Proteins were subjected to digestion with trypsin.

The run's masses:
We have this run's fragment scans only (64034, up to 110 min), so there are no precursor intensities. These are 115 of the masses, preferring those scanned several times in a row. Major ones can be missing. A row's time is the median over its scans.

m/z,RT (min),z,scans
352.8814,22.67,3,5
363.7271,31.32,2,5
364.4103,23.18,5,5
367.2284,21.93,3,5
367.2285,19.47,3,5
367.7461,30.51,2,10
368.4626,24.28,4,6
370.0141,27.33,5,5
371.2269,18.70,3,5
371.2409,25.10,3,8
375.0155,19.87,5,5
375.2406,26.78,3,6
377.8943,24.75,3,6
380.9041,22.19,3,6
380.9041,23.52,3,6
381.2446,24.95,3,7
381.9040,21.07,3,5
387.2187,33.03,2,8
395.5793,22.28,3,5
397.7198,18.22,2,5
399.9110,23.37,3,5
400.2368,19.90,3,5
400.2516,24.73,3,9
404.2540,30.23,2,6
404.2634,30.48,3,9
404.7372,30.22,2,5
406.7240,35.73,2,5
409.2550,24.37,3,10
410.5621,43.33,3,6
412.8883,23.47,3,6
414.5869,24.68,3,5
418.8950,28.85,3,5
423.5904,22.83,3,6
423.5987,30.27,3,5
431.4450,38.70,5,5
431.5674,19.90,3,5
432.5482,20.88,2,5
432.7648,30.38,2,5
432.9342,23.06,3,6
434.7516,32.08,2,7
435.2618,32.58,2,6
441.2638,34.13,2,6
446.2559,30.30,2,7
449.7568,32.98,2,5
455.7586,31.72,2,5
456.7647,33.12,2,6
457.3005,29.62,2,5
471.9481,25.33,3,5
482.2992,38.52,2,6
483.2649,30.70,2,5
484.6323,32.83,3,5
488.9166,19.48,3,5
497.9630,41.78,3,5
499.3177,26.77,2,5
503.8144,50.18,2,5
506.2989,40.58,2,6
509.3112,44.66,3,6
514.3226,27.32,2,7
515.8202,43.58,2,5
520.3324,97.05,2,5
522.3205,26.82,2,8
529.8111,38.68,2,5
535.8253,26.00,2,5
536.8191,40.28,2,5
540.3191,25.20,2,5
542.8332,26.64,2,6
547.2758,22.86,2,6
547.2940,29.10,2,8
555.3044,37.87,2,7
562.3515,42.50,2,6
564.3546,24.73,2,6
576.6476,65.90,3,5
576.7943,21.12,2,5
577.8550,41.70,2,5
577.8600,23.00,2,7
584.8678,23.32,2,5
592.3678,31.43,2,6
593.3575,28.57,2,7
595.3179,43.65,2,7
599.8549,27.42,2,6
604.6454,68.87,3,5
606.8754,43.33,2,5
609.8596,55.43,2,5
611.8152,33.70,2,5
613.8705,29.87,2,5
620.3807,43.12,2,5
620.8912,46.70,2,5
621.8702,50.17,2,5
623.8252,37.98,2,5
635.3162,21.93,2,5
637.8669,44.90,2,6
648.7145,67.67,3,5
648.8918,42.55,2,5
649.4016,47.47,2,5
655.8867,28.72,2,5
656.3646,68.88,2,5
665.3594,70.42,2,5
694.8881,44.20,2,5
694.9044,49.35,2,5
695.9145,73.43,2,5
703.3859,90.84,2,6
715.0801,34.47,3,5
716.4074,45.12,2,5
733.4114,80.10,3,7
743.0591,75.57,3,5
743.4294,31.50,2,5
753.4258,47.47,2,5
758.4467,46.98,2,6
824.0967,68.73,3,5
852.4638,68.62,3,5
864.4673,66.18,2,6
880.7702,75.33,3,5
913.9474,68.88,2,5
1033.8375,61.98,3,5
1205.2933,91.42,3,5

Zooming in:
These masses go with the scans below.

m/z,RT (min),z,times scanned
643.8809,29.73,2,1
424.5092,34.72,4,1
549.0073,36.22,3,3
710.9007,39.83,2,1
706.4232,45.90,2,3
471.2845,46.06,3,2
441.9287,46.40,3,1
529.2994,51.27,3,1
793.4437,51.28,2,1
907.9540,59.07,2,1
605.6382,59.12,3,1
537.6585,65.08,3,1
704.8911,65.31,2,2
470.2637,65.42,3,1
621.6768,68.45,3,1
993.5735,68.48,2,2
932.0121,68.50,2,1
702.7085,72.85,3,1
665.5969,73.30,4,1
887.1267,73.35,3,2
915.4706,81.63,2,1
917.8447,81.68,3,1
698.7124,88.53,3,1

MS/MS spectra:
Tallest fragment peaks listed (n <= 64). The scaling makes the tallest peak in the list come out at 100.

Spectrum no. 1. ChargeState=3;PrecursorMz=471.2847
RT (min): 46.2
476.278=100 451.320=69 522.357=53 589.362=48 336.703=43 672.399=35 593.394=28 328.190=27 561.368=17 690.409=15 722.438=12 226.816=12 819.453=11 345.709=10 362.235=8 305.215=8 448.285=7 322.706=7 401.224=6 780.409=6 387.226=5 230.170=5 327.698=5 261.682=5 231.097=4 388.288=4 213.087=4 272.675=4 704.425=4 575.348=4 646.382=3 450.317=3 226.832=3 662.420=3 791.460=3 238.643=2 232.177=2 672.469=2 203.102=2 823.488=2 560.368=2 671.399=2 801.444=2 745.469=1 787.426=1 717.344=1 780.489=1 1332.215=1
Proposed sequence: (+304.21)-GNLTEAAK(+304.21)
Chance of being right: 99%
Alternatives: n/a
Fragment annotation: TE-CO internal = 203.102, TE-H2O internal = 213.087, TE internal = 231.097, y2²⁺ = 261.682, cleaved tag = 305.215, b1 = 362.235, a2 = 448.285, y1 = 451.320, b2 = 476.278, y2 = 522.357, a3 = 561.368, b3 = 589.362, y3 = 593.394, a4 = 662.420, b4-H2O = 672.399, b4 = 690.409, y4-H2O = 704.425, y4 = 722.438, a5 = 791.460, b5-H2O = 801.444, b5 = 819.453, y5 = 823.488

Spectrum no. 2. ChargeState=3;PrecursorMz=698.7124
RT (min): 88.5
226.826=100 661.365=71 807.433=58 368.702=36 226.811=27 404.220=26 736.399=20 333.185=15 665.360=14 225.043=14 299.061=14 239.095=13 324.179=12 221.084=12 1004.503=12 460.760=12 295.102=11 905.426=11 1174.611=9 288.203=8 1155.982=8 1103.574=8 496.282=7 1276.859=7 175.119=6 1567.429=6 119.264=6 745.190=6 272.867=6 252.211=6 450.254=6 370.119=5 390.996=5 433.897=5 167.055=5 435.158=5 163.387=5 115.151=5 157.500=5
Proposed sequence: (+304.21)-MTQAAIAVVEDPFEIR
Chance of being right: 99%
Alternatives: n/a
Fragment annotation: y1 = 175.119, y2 = 288.203, y5 = 661.365, b3 = 665.360, b4 = 736.399, b5 = 807.433, y7 = 905.426, y8 = 1004.503, y9 = 1103.574, y10 = 1174.611

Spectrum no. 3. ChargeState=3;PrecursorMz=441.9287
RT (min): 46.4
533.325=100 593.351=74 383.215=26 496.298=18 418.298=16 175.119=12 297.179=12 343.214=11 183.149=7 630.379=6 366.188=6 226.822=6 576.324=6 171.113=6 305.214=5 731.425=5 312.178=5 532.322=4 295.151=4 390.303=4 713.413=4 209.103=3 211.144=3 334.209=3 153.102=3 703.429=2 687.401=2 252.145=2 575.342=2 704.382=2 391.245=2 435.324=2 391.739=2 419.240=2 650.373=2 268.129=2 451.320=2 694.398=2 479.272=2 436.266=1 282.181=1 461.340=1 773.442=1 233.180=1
Proposed sequence: (+304.21)-LDPTPIAHR
Chance of being right: 99%
Alternatives: n/a
Fragment annotation: y1 = 175.119, PI-CO internal = 183.149, AH internal = 209.103, PI internal = 211.144, PIA internal = 282.181, y2-NH3 = 295.151, y5²⁺ = 297.179, cleaved tag = 305.214, y2 = 312.178, y3-NH3 = 366.188, y3 = 383.215, a1 = 390.303, b1 = 418.298, PIAH internal = 419.240, y4-NH3 = 479.272, y4 = 496.298, b2 = 533.325, y5-NH3 = 576.324, y5 = 593.351, b3 = 630.379, y6 = 694.398, a4 = 703.429, b4-H2O = 713.413, b4 = 731.425, y7-H2O = 773.442

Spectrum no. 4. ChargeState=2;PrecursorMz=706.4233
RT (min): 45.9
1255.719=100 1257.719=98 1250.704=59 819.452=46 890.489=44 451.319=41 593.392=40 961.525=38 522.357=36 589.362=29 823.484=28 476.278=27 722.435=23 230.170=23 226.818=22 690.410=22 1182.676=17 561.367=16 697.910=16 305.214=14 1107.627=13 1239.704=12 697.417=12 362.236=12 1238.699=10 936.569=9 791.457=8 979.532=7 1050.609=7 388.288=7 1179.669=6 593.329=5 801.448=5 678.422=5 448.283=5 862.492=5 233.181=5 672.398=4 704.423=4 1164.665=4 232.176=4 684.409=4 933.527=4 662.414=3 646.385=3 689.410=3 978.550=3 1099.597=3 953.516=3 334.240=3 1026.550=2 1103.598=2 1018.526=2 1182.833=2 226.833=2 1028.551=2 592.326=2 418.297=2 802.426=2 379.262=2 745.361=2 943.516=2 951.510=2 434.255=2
Same neutral mass as scan 1, in a different charge state and at about the same time. The peaks in common include that scan's b3, b4, b5, y1, y2, y3, y4 and y5.
Proposed sequence: (+304.21)-GNLTEAAK(+304.21)
Chance of being right: 99%
Alternatives: n/a
Fragment annotation: cleaved tag = 305.214, a1 = 334.240, b1 = 362.236, a2 = 448.283, y1 = 451.319, b2 = 476.278, y2 = 522.357, a3 = 561.367, b3 = 589.362, y3 = 593.392, a4 = 662.414, b4-H2O = 672.398, b4 = 690.410, precursor-H2O²⁺ = 697.417, precursor-NH3²⁺ = 697.910, y4-H2O = 704.423, y4 = 722.435, a5 = 791.457, b5-H2O = 801.448, b5-NH3 = 802.426, b5 = 819.452, y5 = 823.484, a6 = 862.492, b6 = 890.489, a7 = 933.527, y6 = 936.569, b7-H2O = 943.516, b7 = 961.525, y7 = 1050.609

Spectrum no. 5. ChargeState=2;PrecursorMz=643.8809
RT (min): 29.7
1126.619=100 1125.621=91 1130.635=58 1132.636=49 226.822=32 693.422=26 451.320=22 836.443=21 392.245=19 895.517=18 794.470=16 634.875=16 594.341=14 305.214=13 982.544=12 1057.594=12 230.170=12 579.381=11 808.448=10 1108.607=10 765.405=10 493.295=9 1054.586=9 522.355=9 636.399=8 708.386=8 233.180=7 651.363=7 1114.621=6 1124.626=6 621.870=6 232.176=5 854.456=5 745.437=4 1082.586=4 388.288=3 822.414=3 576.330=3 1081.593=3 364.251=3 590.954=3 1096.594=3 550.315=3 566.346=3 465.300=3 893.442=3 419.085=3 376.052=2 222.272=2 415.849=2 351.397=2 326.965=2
Proposed sequence: (+304.21)-STTGGGAK(+304.21)
Chance of being right: 99%
Alternatives: n/a
Fragment annotation: cleaved tag = 305.214, a1 = 364.251, b1 = 392.245, y1 = 451.320, a2 = 465.300, b2 = 493.295, y2 = 522.355, a3 = 566.346, b3-H2O = 576.330, y3 = 579.381, b3 = 594.341, precursor-H2O²⁺ = 634.875, y4 = 636.399, b4 = 651.363, y5 = 693.422, b5 = 708.386, b6 = 765.405, y6 = 794.470, a7 = 808.448, b7 = 836.443, y7 = 895.517

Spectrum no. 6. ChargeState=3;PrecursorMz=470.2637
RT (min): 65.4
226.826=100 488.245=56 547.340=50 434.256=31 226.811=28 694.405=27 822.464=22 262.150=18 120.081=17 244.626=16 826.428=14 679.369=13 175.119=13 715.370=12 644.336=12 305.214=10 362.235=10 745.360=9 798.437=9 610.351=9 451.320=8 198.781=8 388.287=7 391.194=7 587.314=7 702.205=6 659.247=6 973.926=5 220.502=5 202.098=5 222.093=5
Proposed sequence: (+304.21)-ELFAGVPESR
Chance of being right: 99%
Alternatives: n/a
Fragment annotation: imm F = 120.081, y1 = 175.119, y4²⁺ = 244.626, y2 = 262.150, cleaved tag = 305.214, y3 = 391.194, b1 = 434.256, y4 = 488.245, b2 = 547.340, y5 = 587.314, y6 = 644.336, b3 = 694.405, y7 = 715.370, b5 = 822.464

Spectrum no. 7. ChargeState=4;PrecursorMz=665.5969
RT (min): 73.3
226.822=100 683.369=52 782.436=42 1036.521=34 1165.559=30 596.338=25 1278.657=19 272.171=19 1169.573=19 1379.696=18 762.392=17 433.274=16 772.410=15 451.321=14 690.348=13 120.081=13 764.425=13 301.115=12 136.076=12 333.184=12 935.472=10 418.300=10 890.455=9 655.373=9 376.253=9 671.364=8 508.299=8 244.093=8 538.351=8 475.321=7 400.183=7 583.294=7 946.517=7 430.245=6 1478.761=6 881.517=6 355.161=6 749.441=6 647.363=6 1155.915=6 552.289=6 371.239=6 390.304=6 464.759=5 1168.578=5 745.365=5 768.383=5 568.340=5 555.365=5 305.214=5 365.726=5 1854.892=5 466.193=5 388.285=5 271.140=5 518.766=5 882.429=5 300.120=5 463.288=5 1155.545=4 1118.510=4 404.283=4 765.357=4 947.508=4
Proposed sequence: (+304.21)-AGYSVVGNEVTLETYTYHVPR
Chance of being right: 99%
Alternatives: n/a
Fragment annotation: imm Y = 136.076, NE internal = 244.093, VGN internal = 271.140, y2 = 272.171, GNE internal = 301.115, cleaved tag = 305.214, y3 = 371.239, b1 = 376.253, VGNE internal = 400.183, b2 = 433.274, y4 = 508.299, y8²⁺ = 518.766, a3 = 568.340, y9²⁺ = 583.294, b3 = 596.338, a4 = 655.373, y5 = 671.364, b4 = 683.369, y11²⁺ = 690.348, b5-H2O = 764.425, y6 = 772.410, b5 = 782.436, b6 = 881.517, y7 = 935.472, y8 = 1036.521, y9 = 1165.559, y10 = 1278.657, y11 = 1379.696, y12 = 1478.761

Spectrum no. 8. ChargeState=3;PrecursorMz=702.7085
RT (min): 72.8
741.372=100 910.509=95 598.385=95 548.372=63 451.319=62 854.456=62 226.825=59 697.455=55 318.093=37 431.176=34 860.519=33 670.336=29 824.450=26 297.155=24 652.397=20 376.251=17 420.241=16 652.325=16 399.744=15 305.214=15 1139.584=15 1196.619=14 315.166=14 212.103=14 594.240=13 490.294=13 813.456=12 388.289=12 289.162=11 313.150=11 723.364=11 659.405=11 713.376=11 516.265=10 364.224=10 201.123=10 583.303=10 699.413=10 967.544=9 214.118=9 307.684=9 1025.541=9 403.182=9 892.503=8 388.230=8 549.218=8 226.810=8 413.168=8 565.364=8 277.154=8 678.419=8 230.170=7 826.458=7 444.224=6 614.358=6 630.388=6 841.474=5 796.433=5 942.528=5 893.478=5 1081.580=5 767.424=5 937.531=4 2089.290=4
Proposed sequence: (+304.21)-DYSALLNDPNTPLVNR
Chance of being right: 99%
Alternatives: n/a
Fragment annotation: y2 = 289.162, cleaved tag = 305.214, PNT internal = 313.150, y3 = 388.230, b1 = 420.241, b2 = 583.303, b3-H2O = 652.325, b3 = 670.336, y6 = 699.413, a4 = 713.376, b4-H2O = 723.364, b4 = 741.372, y7-NH3 = 796.433, y7 = 813.456, a5 = 826.458, b5 = 854.456, y8-H2O = 892.503, y8-NH3 = 893.478, y8 = 910.509, b6 = 967.544, y9 = 1025.541, b7 = 1081.580, y10 = 1139.584, b8 = 1196.619

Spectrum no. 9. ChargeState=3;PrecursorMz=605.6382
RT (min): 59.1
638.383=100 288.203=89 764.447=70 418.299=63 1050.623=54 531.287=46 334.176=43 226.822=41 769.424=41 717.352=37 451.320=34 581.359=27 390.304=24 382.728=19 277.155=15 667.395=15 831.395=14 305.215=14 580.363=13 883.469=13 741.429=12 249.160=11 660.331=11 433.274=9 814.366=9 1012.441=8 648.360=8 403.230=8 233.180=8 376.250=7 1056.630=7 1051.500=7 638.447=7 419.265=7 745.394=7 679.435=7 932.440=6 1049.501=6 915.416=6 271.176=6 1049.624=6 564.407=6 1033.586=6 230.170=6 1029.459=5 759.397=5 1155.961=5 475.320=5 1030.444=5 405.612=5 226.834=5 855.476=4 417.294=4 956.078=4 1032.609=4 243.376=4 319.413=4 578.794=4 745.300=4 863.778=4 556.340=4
Proposed sequence: (+304.21)-IYGMNTNGEGADLR
Chance of being right: 99%
Alternatives: n/a
Fragment annotation: y2-NH3 = 271.176, y2 = 288.203, cleaved tag = 305.215, a1 = 390.304, y3 = 403.230, b1 = 418.299, y5 = 531.287, b2 = 581.359, b3 = 638.383, y6 = 660.331, y7 = 717.352, a4 = 741.429, b4 = 769.424, y8-NH3 = 814.366, y8 = 831.395, a5 = 855.476, b5 = 883.469, y9-NH3 = 915.416, y9 = 932.440, y10-NH3 = 1029.459

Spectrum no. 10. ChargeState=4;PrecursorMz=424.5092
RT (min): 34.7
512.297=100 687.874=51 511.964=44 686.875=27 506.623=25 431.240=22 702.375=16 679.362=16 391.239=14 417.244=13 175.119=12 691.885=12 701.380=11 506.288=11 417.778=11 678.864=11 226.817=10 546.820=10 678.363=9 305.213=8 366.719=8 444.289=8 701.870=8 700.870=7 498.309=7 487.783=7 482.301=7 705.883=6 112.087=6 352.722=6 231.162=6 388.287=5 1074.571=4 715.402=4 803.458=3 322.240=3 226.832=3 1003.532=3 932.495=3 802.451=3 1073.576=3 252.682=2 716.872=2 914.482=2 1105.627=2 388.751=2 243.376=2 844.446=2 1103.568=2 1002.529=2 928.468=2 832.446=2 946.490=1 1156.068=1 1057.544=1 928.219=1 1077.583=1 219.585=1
Proposed sequence: (+304.21)-RAAEELNK(+304.21)R
Chance of being right: 99%
Alternatives: n/a
Fragment annotation: imm R-NH3 = 112.087, y1 = 175.119, b1²⁺ = 231.162, cleaved tag = 305.213, y3-NH3²⁺ = 352.722, b4²⁺ = 366.719, y4²⁺ = 417.778, b5²⁺ = 431.240, y5²⁺ = 482.301, b6²⁺ = 487.783, y6²⁺ = 546.820, b4-NH3 = 715.402, b5-NH3 = 844.446

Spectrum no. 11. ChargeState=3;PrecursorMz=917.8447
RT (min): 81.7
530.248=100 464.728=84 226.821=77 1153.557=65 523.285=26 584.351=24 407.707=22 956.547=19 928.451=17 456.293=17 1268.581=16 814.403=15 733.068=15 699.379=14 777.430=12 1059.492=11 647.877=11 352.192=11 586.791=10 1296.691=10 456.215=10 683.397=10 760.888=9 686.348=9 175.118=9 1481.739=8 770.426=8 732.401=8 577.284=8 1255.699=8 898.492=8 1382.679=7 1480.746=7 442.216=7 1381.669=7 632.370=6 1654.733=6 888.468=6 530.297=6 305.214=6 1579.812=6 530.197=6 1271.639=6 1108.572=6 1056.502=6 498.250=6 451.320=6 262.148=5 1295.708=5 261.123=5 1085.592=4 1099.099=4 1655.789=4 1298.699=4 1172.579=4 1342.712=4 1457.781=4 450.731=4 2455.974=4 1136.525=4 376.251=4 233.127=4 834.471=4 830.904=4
Proposed sequence: (+304.21)-EK(+304.21)EALDAMGIEPNIGLISSR
Chance of being right: 90%
Alternatives: n/a
Fragment annotation: y1 = 175.118, y2 = 262.148, cleaved tag = 305.214, y6 = 632.370, b6²⁺ = 647.877, b7²⁺ = 683.397, b9²⁺ = 777.430, b11²⁺ = 898.492, y9 = 956.547, y10 = 1085.592, y12 = 1255.699, y14 = 1457.781
Probably mixed in: (+304.21)-AM(+15.99)YQNMLVVIDPNQDDQPALR (3+, m/z 917.80): y4 = 456.293, b2 = 523.285, y5 = 584.351, b3 = 686.348, y6 = 699.379, b4 = 814.403, b5 = 928.451, y9 = 1056.502, b6 = 1059.492, y10 = 1153.557, b7 = 1172.579, y11 = 1268.581, b8 = 1271.639, y12 = 1381.669, y13 = 1480.746, y14 = 1579.812

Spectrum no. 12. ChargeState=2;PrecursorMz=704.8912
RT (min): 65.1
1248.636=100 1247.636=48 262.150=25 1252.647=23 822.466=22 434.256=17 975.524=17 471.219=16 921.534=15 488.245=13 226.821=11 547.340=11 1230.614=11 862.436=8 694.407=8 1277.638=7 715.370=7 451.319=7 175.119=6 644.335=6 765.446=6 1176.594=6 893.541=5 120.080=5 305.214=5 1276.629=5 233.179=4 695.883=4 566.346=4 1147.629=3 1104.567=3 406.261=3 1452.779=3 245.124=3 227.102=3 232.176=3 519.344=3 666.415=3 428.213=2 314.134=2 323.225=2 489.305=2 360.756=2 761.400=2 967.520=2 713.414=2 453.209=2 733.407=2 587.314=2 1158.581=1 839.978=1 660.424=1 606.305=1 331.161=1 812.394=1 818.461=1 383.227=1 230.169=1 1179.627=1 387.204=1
Same neutral mass as scan 6, at another charge and at about the same time. Recurring here: that scan's b3, b5, y1, y2, y4, y5, y6 and y7.
Proposed sequence: (+304.21)-ELFAGVPESR
Chance of being right: 99%
Alternatives: n/a
Fragment annotation: imm F = 120.080, y1 = 175.119, PE internal = 227.102, y2-NH3 = 245.124, y2 = 262.150, cleaved tag = 305.214, PES internal = 314.134, a1 = 406.261, b1 = 434.256, y4-NH3 = 471.219, y4 = 488.245, a2 = 519.344, b2 = 547.340, y5 = 587.314, y6 = 644.335, a3 = 666.415, b3 = 694.407, precursor-H2O²⁺ = 695.883, y7 = 715.370, b4 = 765.446, b5 = 822.466, y8 = 862.436, a6 = 893.541, b6 = 921.534, y9 = 975.524, b8 = 1147.629

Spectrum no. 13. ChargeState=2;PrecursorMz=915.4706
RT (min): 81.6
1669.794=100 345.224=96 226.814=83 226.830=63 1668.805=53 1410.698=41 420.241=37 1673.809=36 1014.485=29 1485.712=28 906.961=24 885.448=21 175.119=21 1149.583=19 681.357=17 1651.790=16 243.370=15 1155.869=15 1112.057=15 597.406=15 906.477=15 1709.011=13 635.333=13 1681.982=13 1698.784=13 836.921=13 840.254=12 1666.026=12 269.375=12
Proposed sequence: (+304.21)-DFNFGEITAADIGR
Chance of being right: 90%
Alternatives: n/a
Fragment annotation: y1 = 175.119, y3 = 345.224, b1 = 420.241, b3 = 681.357, b5 = 885.448, precursor-NH3²⁺ = 906.961, b6 = 1014.485, y11 = 1149.583, y13 = 1410.698, b11 = 1485.712

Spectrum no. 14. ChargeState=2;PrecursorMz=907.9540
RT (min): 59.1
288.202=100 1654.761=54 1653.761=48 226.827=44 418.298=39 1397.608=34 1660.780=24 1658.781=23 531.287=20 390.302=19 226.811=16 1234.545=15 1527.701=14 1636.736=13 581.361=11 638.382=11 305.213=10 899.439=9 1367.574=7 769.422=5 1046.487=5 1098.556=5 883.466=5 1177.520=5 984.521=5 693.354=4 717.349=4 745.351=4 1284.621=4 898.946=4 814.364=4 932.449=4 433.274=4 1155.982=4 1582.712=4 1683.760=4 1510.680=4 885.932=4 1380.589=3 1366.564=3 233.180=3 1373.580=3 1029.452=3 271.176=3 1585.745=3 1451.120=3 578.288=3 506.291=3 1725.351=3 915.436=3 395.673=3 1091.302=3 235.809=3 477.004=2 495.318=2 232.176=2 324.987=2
The same neutral mass as scan 9, in a different charge state and at about the same time. Recurring here: scan 9's b2, b3, b4, b5, y2, y5, y7 and y9.
Proposed sequence: (+304.21)-IYGMNTNGEGADLR
Chance of being right: 99%
Alternatives: n/a
Fragment annotation: y2-NH3 = 271.176, y2 = 288.202, cleaved tag = 305.213, a1 = 390.302, b1 = 418.298, y5 = 531.287, b2 = 581.361, b3 = 638.382, y7 = 717.349, b4 = 769.422, y8-NH3 = 814.364, b5 = 883.466, precursor-H2O²⁺ = 898.946, precursor-NH3²⁺ = 899.439, y9 = 932.449, b6 = 984.521, y10-NH3 = 1029.452, y10 = 1046.487, b7 = 1098.556, y11 = 1177.520, y12 = 1234.545, b9 = 1284.621, y13-NH3 = 1380.589, y13 = 1397.608, b12-NH3 = 1510.680, b12 = 1527.701

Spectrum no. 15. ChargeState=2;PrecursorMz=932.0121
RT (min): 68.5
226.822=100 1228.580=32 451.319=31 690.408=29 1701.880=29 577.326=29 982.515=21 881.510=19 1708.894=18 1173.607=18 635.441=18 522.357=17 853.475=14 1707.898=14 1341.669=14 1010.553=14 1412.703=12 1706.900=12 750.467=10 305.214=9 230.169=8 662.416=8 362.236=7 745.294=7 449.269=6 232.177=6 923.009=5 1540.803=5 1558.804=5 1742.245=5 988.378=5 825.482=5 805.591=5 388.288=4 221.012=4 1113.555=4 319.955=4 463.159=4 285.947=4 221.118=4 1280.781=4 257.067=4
Proposed sequence: (+304.21)-GSQIYEMDLAK(+304.21)
Chance of being right: 99%
Alternatives: n/a
Fragment annotation: cleaved tag = 305.214, b1 = 362.236, b2 = 449.269, y1 = 451.319, y2 = 522.357, b3 = 577.326, y3 = 635.441, a4 = 662.416, b4 = 690.408, y4 = 750.467, a5 = 825.482, b5 = 853.475, y5 = 881.510, precursor-H2O²⁺ = 923.009, b6 = 982.515, y6 = 1010.553, b7 = 1113.555, y7 = 1173.607, b8 = 1228.580, b9 = 1341.669, b10 = 1412.703

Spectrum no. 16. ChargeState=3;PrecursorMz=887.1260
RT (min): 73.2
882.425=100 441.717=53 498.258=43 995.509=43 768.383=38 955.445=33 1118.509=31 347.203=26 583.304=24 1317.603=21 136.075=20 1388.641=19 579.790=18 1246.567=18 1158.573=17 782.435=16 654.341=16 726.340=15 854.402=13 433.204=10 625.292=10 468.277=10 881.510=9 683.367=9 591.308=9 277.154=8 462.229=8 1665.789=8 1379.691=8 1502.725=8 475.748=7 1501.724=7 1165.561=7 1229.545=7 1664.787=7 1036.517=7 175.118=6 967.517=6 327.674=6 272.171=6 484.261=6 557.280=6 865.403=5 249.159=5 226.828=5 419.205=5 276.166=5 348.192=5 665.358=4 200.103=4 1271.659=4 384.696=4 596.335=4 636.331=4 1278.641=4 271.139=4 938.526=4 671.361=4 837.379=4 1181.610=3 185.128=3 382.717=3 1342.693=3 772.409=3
The same neutral mass as scan 7, at another charge and at about the same time. Recurring here: scan 7's b6, y2, y5, y6, y8, y9, y10 and y11.
Proposed sequence: (+304.21)-AGYSVVGNEVTLETYTYHVPR
Chance of being right: 99%
Alternatives: n/a
Fragment annotation: imm Y = 136.075, y1 = 175.118, y2 = 272.171, y5-NH3²⁺ = 327.674, b3 = 596.335, y5-NH3 = 654.341, b4-H2O = 665.358, y5 = 671.361, b4 = 683.367, y6 = 772.409, b5 = 782.435, b6 = 881.510, b7 = 938.526, y8 = 1036.517, y9 = 1165.561, b9 = 1181.610, y10 = 1278.641, y11 = 1379.691

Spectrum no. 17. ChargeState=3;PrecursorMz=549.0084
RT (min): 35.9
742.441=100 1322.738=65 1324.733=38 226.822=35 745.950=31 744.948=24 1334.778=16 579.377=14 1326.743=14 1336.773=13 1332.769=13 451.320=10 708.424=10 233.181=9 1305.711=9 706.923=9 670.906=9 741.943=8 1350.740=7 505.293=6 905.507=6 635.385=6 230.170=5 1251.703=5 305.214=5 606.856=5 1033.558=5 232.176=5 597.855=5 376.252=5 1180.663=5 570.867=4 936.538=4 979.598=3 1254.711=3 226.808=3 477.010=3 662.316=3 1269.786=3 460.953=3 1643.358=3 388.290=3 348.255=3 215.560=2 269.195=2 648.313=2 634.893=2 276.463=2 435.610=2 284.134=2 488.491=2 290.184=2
Proposed sequence: (+304.21)-AEK(+304.21)EGAK(+304.21)
Chance of being right: 90%
Alternatives: n/a
Fragment annotation: cleaved tag = 305.214, a1 = 348.255, b1 = 376.252, y1 = 451.320, b2 = 505.293, y5²⁺ = 570.867, y3 = 579.377, b6²⁺ = 597.855, y6²⁺ = 635.385, y4 = 708.424, y6 = 1269.786

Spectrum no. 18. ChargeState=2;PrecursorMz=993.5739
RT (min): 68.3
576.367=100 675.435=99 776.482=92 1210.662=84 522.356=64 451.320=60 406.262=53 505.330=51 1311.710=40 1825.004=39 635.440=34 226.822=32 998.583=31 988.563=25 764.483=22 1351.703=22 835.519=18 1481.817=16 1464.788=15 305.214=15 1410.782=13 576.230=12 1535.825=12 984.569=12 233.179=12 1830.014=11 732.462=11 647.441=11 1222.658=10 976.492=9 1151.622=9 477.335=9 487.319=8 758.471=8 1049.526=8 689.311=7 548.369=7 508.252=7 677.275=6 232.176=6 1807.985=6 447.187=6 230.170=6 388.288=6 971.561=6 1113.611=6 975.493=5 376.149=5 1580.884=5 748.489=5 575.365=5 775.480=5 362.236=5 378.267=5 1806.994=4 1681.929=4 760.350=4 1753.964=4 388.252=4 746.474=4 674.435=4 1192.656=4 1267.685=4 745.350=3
Proposed sequence: (+304.21)-TVAVTPDYAEIAK(+304.21)
Chance of being right: 99%
Alternatives: n/a
Fragment annotation: cleaved tag = 305.214, PDY internal = 376.149, a1 = 378.267, b1 = 406.262, PDYA internal = 447.187, y1 = 451.320, a2 = 477.335, b2-H2O = 487.319, b2 = 505.330, y2 = 522.356, a3 = 548.369, PDYAE internal = 576.230, b3 = 576.367, y3 = 635.440, a4 = 647.441, b4 = 675.435, PDYAEI internal = 689.311, y4-H2O = 746.474, a5 = 748.489, b5-H2O = 758.471, y4 = 764.483, b5 = 776.482, y5 = 835.519, precursor-H2O²⁺ = 984.569, b7 = 988.563, y6 = 998.583, y7 = 1113.611, b8 = 1151.622, y8-H2O = 1192.656, y8 = 1210.662, b9 = 1222.658, y9 = 1311.710, b10 = 1351.703, y10 = 1410.782, b11 = 1464.788, y11 = 1481.817, b12 = 1535.825, y12 = 1580.884

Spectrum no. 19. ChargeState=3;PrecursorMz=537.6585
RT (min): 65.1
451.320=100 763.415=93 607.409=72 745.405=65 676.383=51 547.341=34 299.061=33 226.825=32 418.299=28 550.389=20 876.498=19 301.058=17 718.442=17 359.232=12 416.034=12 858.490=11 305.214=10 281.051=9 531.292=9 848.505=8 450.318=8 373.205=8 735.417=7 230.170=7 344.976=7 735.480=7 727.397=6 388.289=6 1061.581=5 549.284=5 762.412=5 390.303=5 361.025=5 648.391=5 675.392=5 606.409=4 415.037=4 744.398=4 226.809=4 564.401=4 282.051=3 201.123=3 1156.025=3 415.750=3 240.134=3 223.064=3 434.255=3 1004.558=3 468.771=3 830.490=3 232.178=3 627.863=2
Proposed sequence: (+304.21)-LEESLQGVK(+304.21)
Chance of being right: 99%
Alternatives: n/a
Fragment annotation: SL internal = 201.123, cleaved tag = 305.214, a1 = 390.303, b1 = 418.299, y1 = 451.320, b2 = 547.341, y2 = 550.389, y3 = 607.409, a3 = 648.391, b3 = 676.383, y4-NH3 = 718.442, a4 = 735.417, b4-H2O = 745.405, b4 = 763.415, a5 = 848.505, b5-H2O = 858.490, b5 = 876.498, b6 = 1004.558, b7 = 1061.581

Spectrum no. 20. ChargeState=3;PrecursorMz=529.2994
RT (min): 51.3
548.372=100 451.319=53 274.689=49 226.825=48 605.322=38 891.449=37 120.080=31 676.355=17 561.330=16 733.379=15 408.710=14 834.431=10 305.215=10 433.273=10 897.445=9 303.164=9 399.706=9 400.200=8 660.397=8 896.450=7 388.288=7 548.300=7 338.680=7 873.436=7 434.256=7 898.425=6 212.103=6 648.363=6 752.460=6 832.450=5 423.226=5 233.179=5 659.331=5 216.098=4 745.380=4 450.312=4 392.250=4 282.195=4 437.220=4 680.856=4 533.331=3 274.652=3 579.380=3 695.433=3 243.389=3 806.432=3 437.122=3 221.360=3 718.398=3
Proposed sequence: (+304.21)-ENGAGTGFPK(+304.21)
Chance of being right: 99%
Alternatives: n/a
Fragment annotation: imm F = 120.080, GTG internal = 216.098, y2²⁺ = 274.689, cleaved tag = 305.215, b1 = 434.256, y1 = 451.319, b2 = 548.300, y2 = 548.372, b3 = 605.322, a4 = 648.363, b4-NH3 = 659.331, b4 = 676.355, y3 = 695.433, b5 = 733.379, y4 = 752.460, a6 = 806.432, b6 = 834.431, b7-H2O = 873.436, b7 = 891.449

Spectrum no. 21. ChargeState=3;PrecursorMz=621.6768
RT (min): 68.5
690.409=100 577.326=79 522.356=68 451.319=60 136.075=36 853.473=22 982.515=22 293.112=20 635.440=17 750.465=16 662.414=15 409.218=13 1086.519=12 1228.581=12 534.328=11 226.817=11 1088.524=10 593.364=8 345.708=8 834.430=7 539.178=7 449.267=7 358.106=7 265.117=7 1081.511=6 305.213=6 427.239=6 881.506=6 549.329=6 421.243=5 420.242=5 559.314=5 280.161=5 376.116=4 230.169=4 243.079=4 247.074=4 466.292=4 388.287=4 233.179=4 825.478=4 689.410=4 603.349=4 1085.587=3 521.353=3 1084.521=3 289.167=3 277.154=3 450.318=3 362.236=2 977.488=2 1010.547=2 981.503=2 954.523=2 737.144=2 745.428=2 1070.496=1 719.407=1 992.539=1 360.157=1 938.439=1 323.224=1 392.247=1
Same neutral mass as scan 15, at another charge and at about the same time. Recurring here: that scan's b6, b8, y1, y2, y3, y4, y5 and y6.
Proposed sequence: (+304.21)-GSQIYEMDLAK(+304.21)
Chance of being right: 99%
Alternatives: n/a
Fragment annotation: imm Y = 136.075, MD internal = 247.074, YE-CO internal = 265.117, IY internal = 277.154, YE internal = 293.112, cleaved tag = 305.213, EMD-H2O internal = 358.106, MDL internal = 360.157, b1 = 362.236, EMD internal = 376.116, b2 = 449.267, y1 = 451.319, y2 = 522.356, YEMD internal = 539.178, a3 = 549.329, b3-H2O = 559.314, b3 = 577.326, y3 = 635.440, a4 = 662.414, b4 = 690.409, y4 = 750.465, a5 = 825.478, b5 = 853.473, y5 = 881.506, a6 = 954.523, b6 = 982.515, y6-H2O = 992.539, y6 = 1010.547, b8 = 1228.581

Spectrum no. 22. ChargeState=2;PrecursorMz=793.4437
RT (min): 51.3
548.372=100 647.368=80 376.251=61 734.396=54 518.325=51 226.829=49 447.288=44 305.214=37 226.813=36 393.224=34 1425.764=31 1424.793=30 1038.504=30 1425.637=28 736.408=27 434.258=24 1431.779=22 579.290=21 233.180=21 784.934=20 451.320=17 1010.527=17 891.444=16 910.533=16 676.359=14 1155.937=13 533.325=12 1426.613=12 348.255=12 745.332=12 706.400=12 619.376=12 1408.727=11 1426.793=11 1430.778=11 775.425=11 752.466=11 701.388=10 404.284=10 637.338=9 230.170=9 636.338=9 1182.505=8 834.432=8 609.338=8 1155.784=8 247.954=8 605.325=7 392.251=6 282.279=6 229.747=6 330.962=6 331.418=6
Same neutral mass as scan 20, at another charge and at about the same time. The peaks in common include that scan's b1, b3, b4, b6, b7, y1, y2 and y4.
Proposed sequence: (+304.21)-ENGAGTGFPK(+304.21)
Chance of being right: 99%
Alternatives: n/a
Fragment annotation: cleaved tag = 305.214, b1 = 434.258, y1 = 451.320, y2 = 548.372, b3 = 605.325, b4 = 676.359, y4 = 752.466, precursor-NH3²⁺ = 784.934, b6 = 834.432, b7 = 891.444, y6 = 910.533, a8 = 1010.527, b8 = 1038.504

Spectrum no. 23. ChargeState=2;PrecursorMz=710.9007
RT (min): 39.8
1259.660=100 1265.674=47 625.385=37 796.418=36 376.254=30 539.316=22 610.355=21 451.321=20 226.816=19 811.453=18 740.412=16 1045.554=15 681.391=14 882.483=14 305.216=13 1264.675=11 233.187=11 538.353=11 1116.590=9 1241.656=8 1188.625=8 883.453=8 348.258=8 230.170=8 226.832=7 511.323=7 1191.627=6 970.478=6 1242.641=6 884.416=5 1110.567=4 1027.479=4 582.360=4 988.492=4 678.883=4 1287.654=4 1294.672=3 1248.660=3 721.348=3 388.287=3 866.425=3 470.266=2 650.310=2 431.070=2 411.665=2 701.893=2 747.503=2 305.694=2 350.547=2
Proposed sequence: (+304.21)-AYETNSK(+304.21)
Chance of being right: 90%
Alternatives: n/a
Fragment annotation: cleaved tag = 305.216, a1 = 348.258, b1 = 376.254, y1 = 451.321, a2 = 511.323, y2 = 538.353, b2 = 539.316, precursor-H2O²⁺ = 701.893, b5-NH3 = 866.425, y5 = 882.483, b5 = 883.453, b6 = 970.478, y6 = 1045.554

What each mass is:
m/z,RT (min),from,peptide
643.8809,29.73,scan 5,(+304.21)-STTGGGAK(+304.21)
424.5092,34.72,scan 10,(+304.21)-RAAEELNK(+304.21)R
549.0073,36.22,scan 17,(+304.21)-AEK(+304.21)EGAK(+304.21)
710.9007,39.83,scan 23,(+304.21)-AYETNSK(+304.21)
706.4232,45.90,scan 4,(+304.21)-GNLTEAAK(+304.21)
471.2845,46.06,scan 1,(+304.21)-GNLTEAAK(+304.21)
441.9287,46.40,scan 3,(+304.21)-LDPTPIAHR
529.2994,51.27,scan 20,(+304.21)-ENGAGTGFPK(+304.21)
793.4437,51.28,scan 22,(+304.21)-ENGAGTGFPK(+304.21)
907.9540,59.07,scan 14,(+304.21)-IYGMNTNGEGADLR
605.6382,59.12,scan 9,(+304.21)-IYGMNTNGEGADLR
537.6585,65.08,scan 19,(+304.21)-LEESLQGVK(+304.21)
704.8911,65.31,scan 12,(+304.21)-ELFAGVPESR
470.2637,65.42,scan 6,(+304.21)-ELFAGVPESR
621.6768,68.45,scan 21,(+304.21)-GSQIYEMDLAK(+304.21)
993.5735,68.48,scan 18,(+304.21)-TVAVTPDYAEIAK(+304.21)
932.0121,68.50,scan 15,(+304.21)-GSQIYEMDLAK(+304.21)
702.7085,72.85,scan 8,(+304.21)-DYSALLNDPNTPLVNR
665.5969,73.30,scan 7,(+304.21)-AGYSVVGNEVTLETYTYHVPR
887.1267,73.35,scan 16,(+304.21)-AGYSVVGNEVTLETYTYHVPR
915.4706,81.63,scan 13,(+304.21)-DFNFGEITAADIGR
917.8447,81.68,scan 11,(+304.21)-EK(+304.21)EALDAMGIEPNIGLISSR
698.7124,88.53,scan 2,(+304.21)-MTQAAIAVVEDPFEIR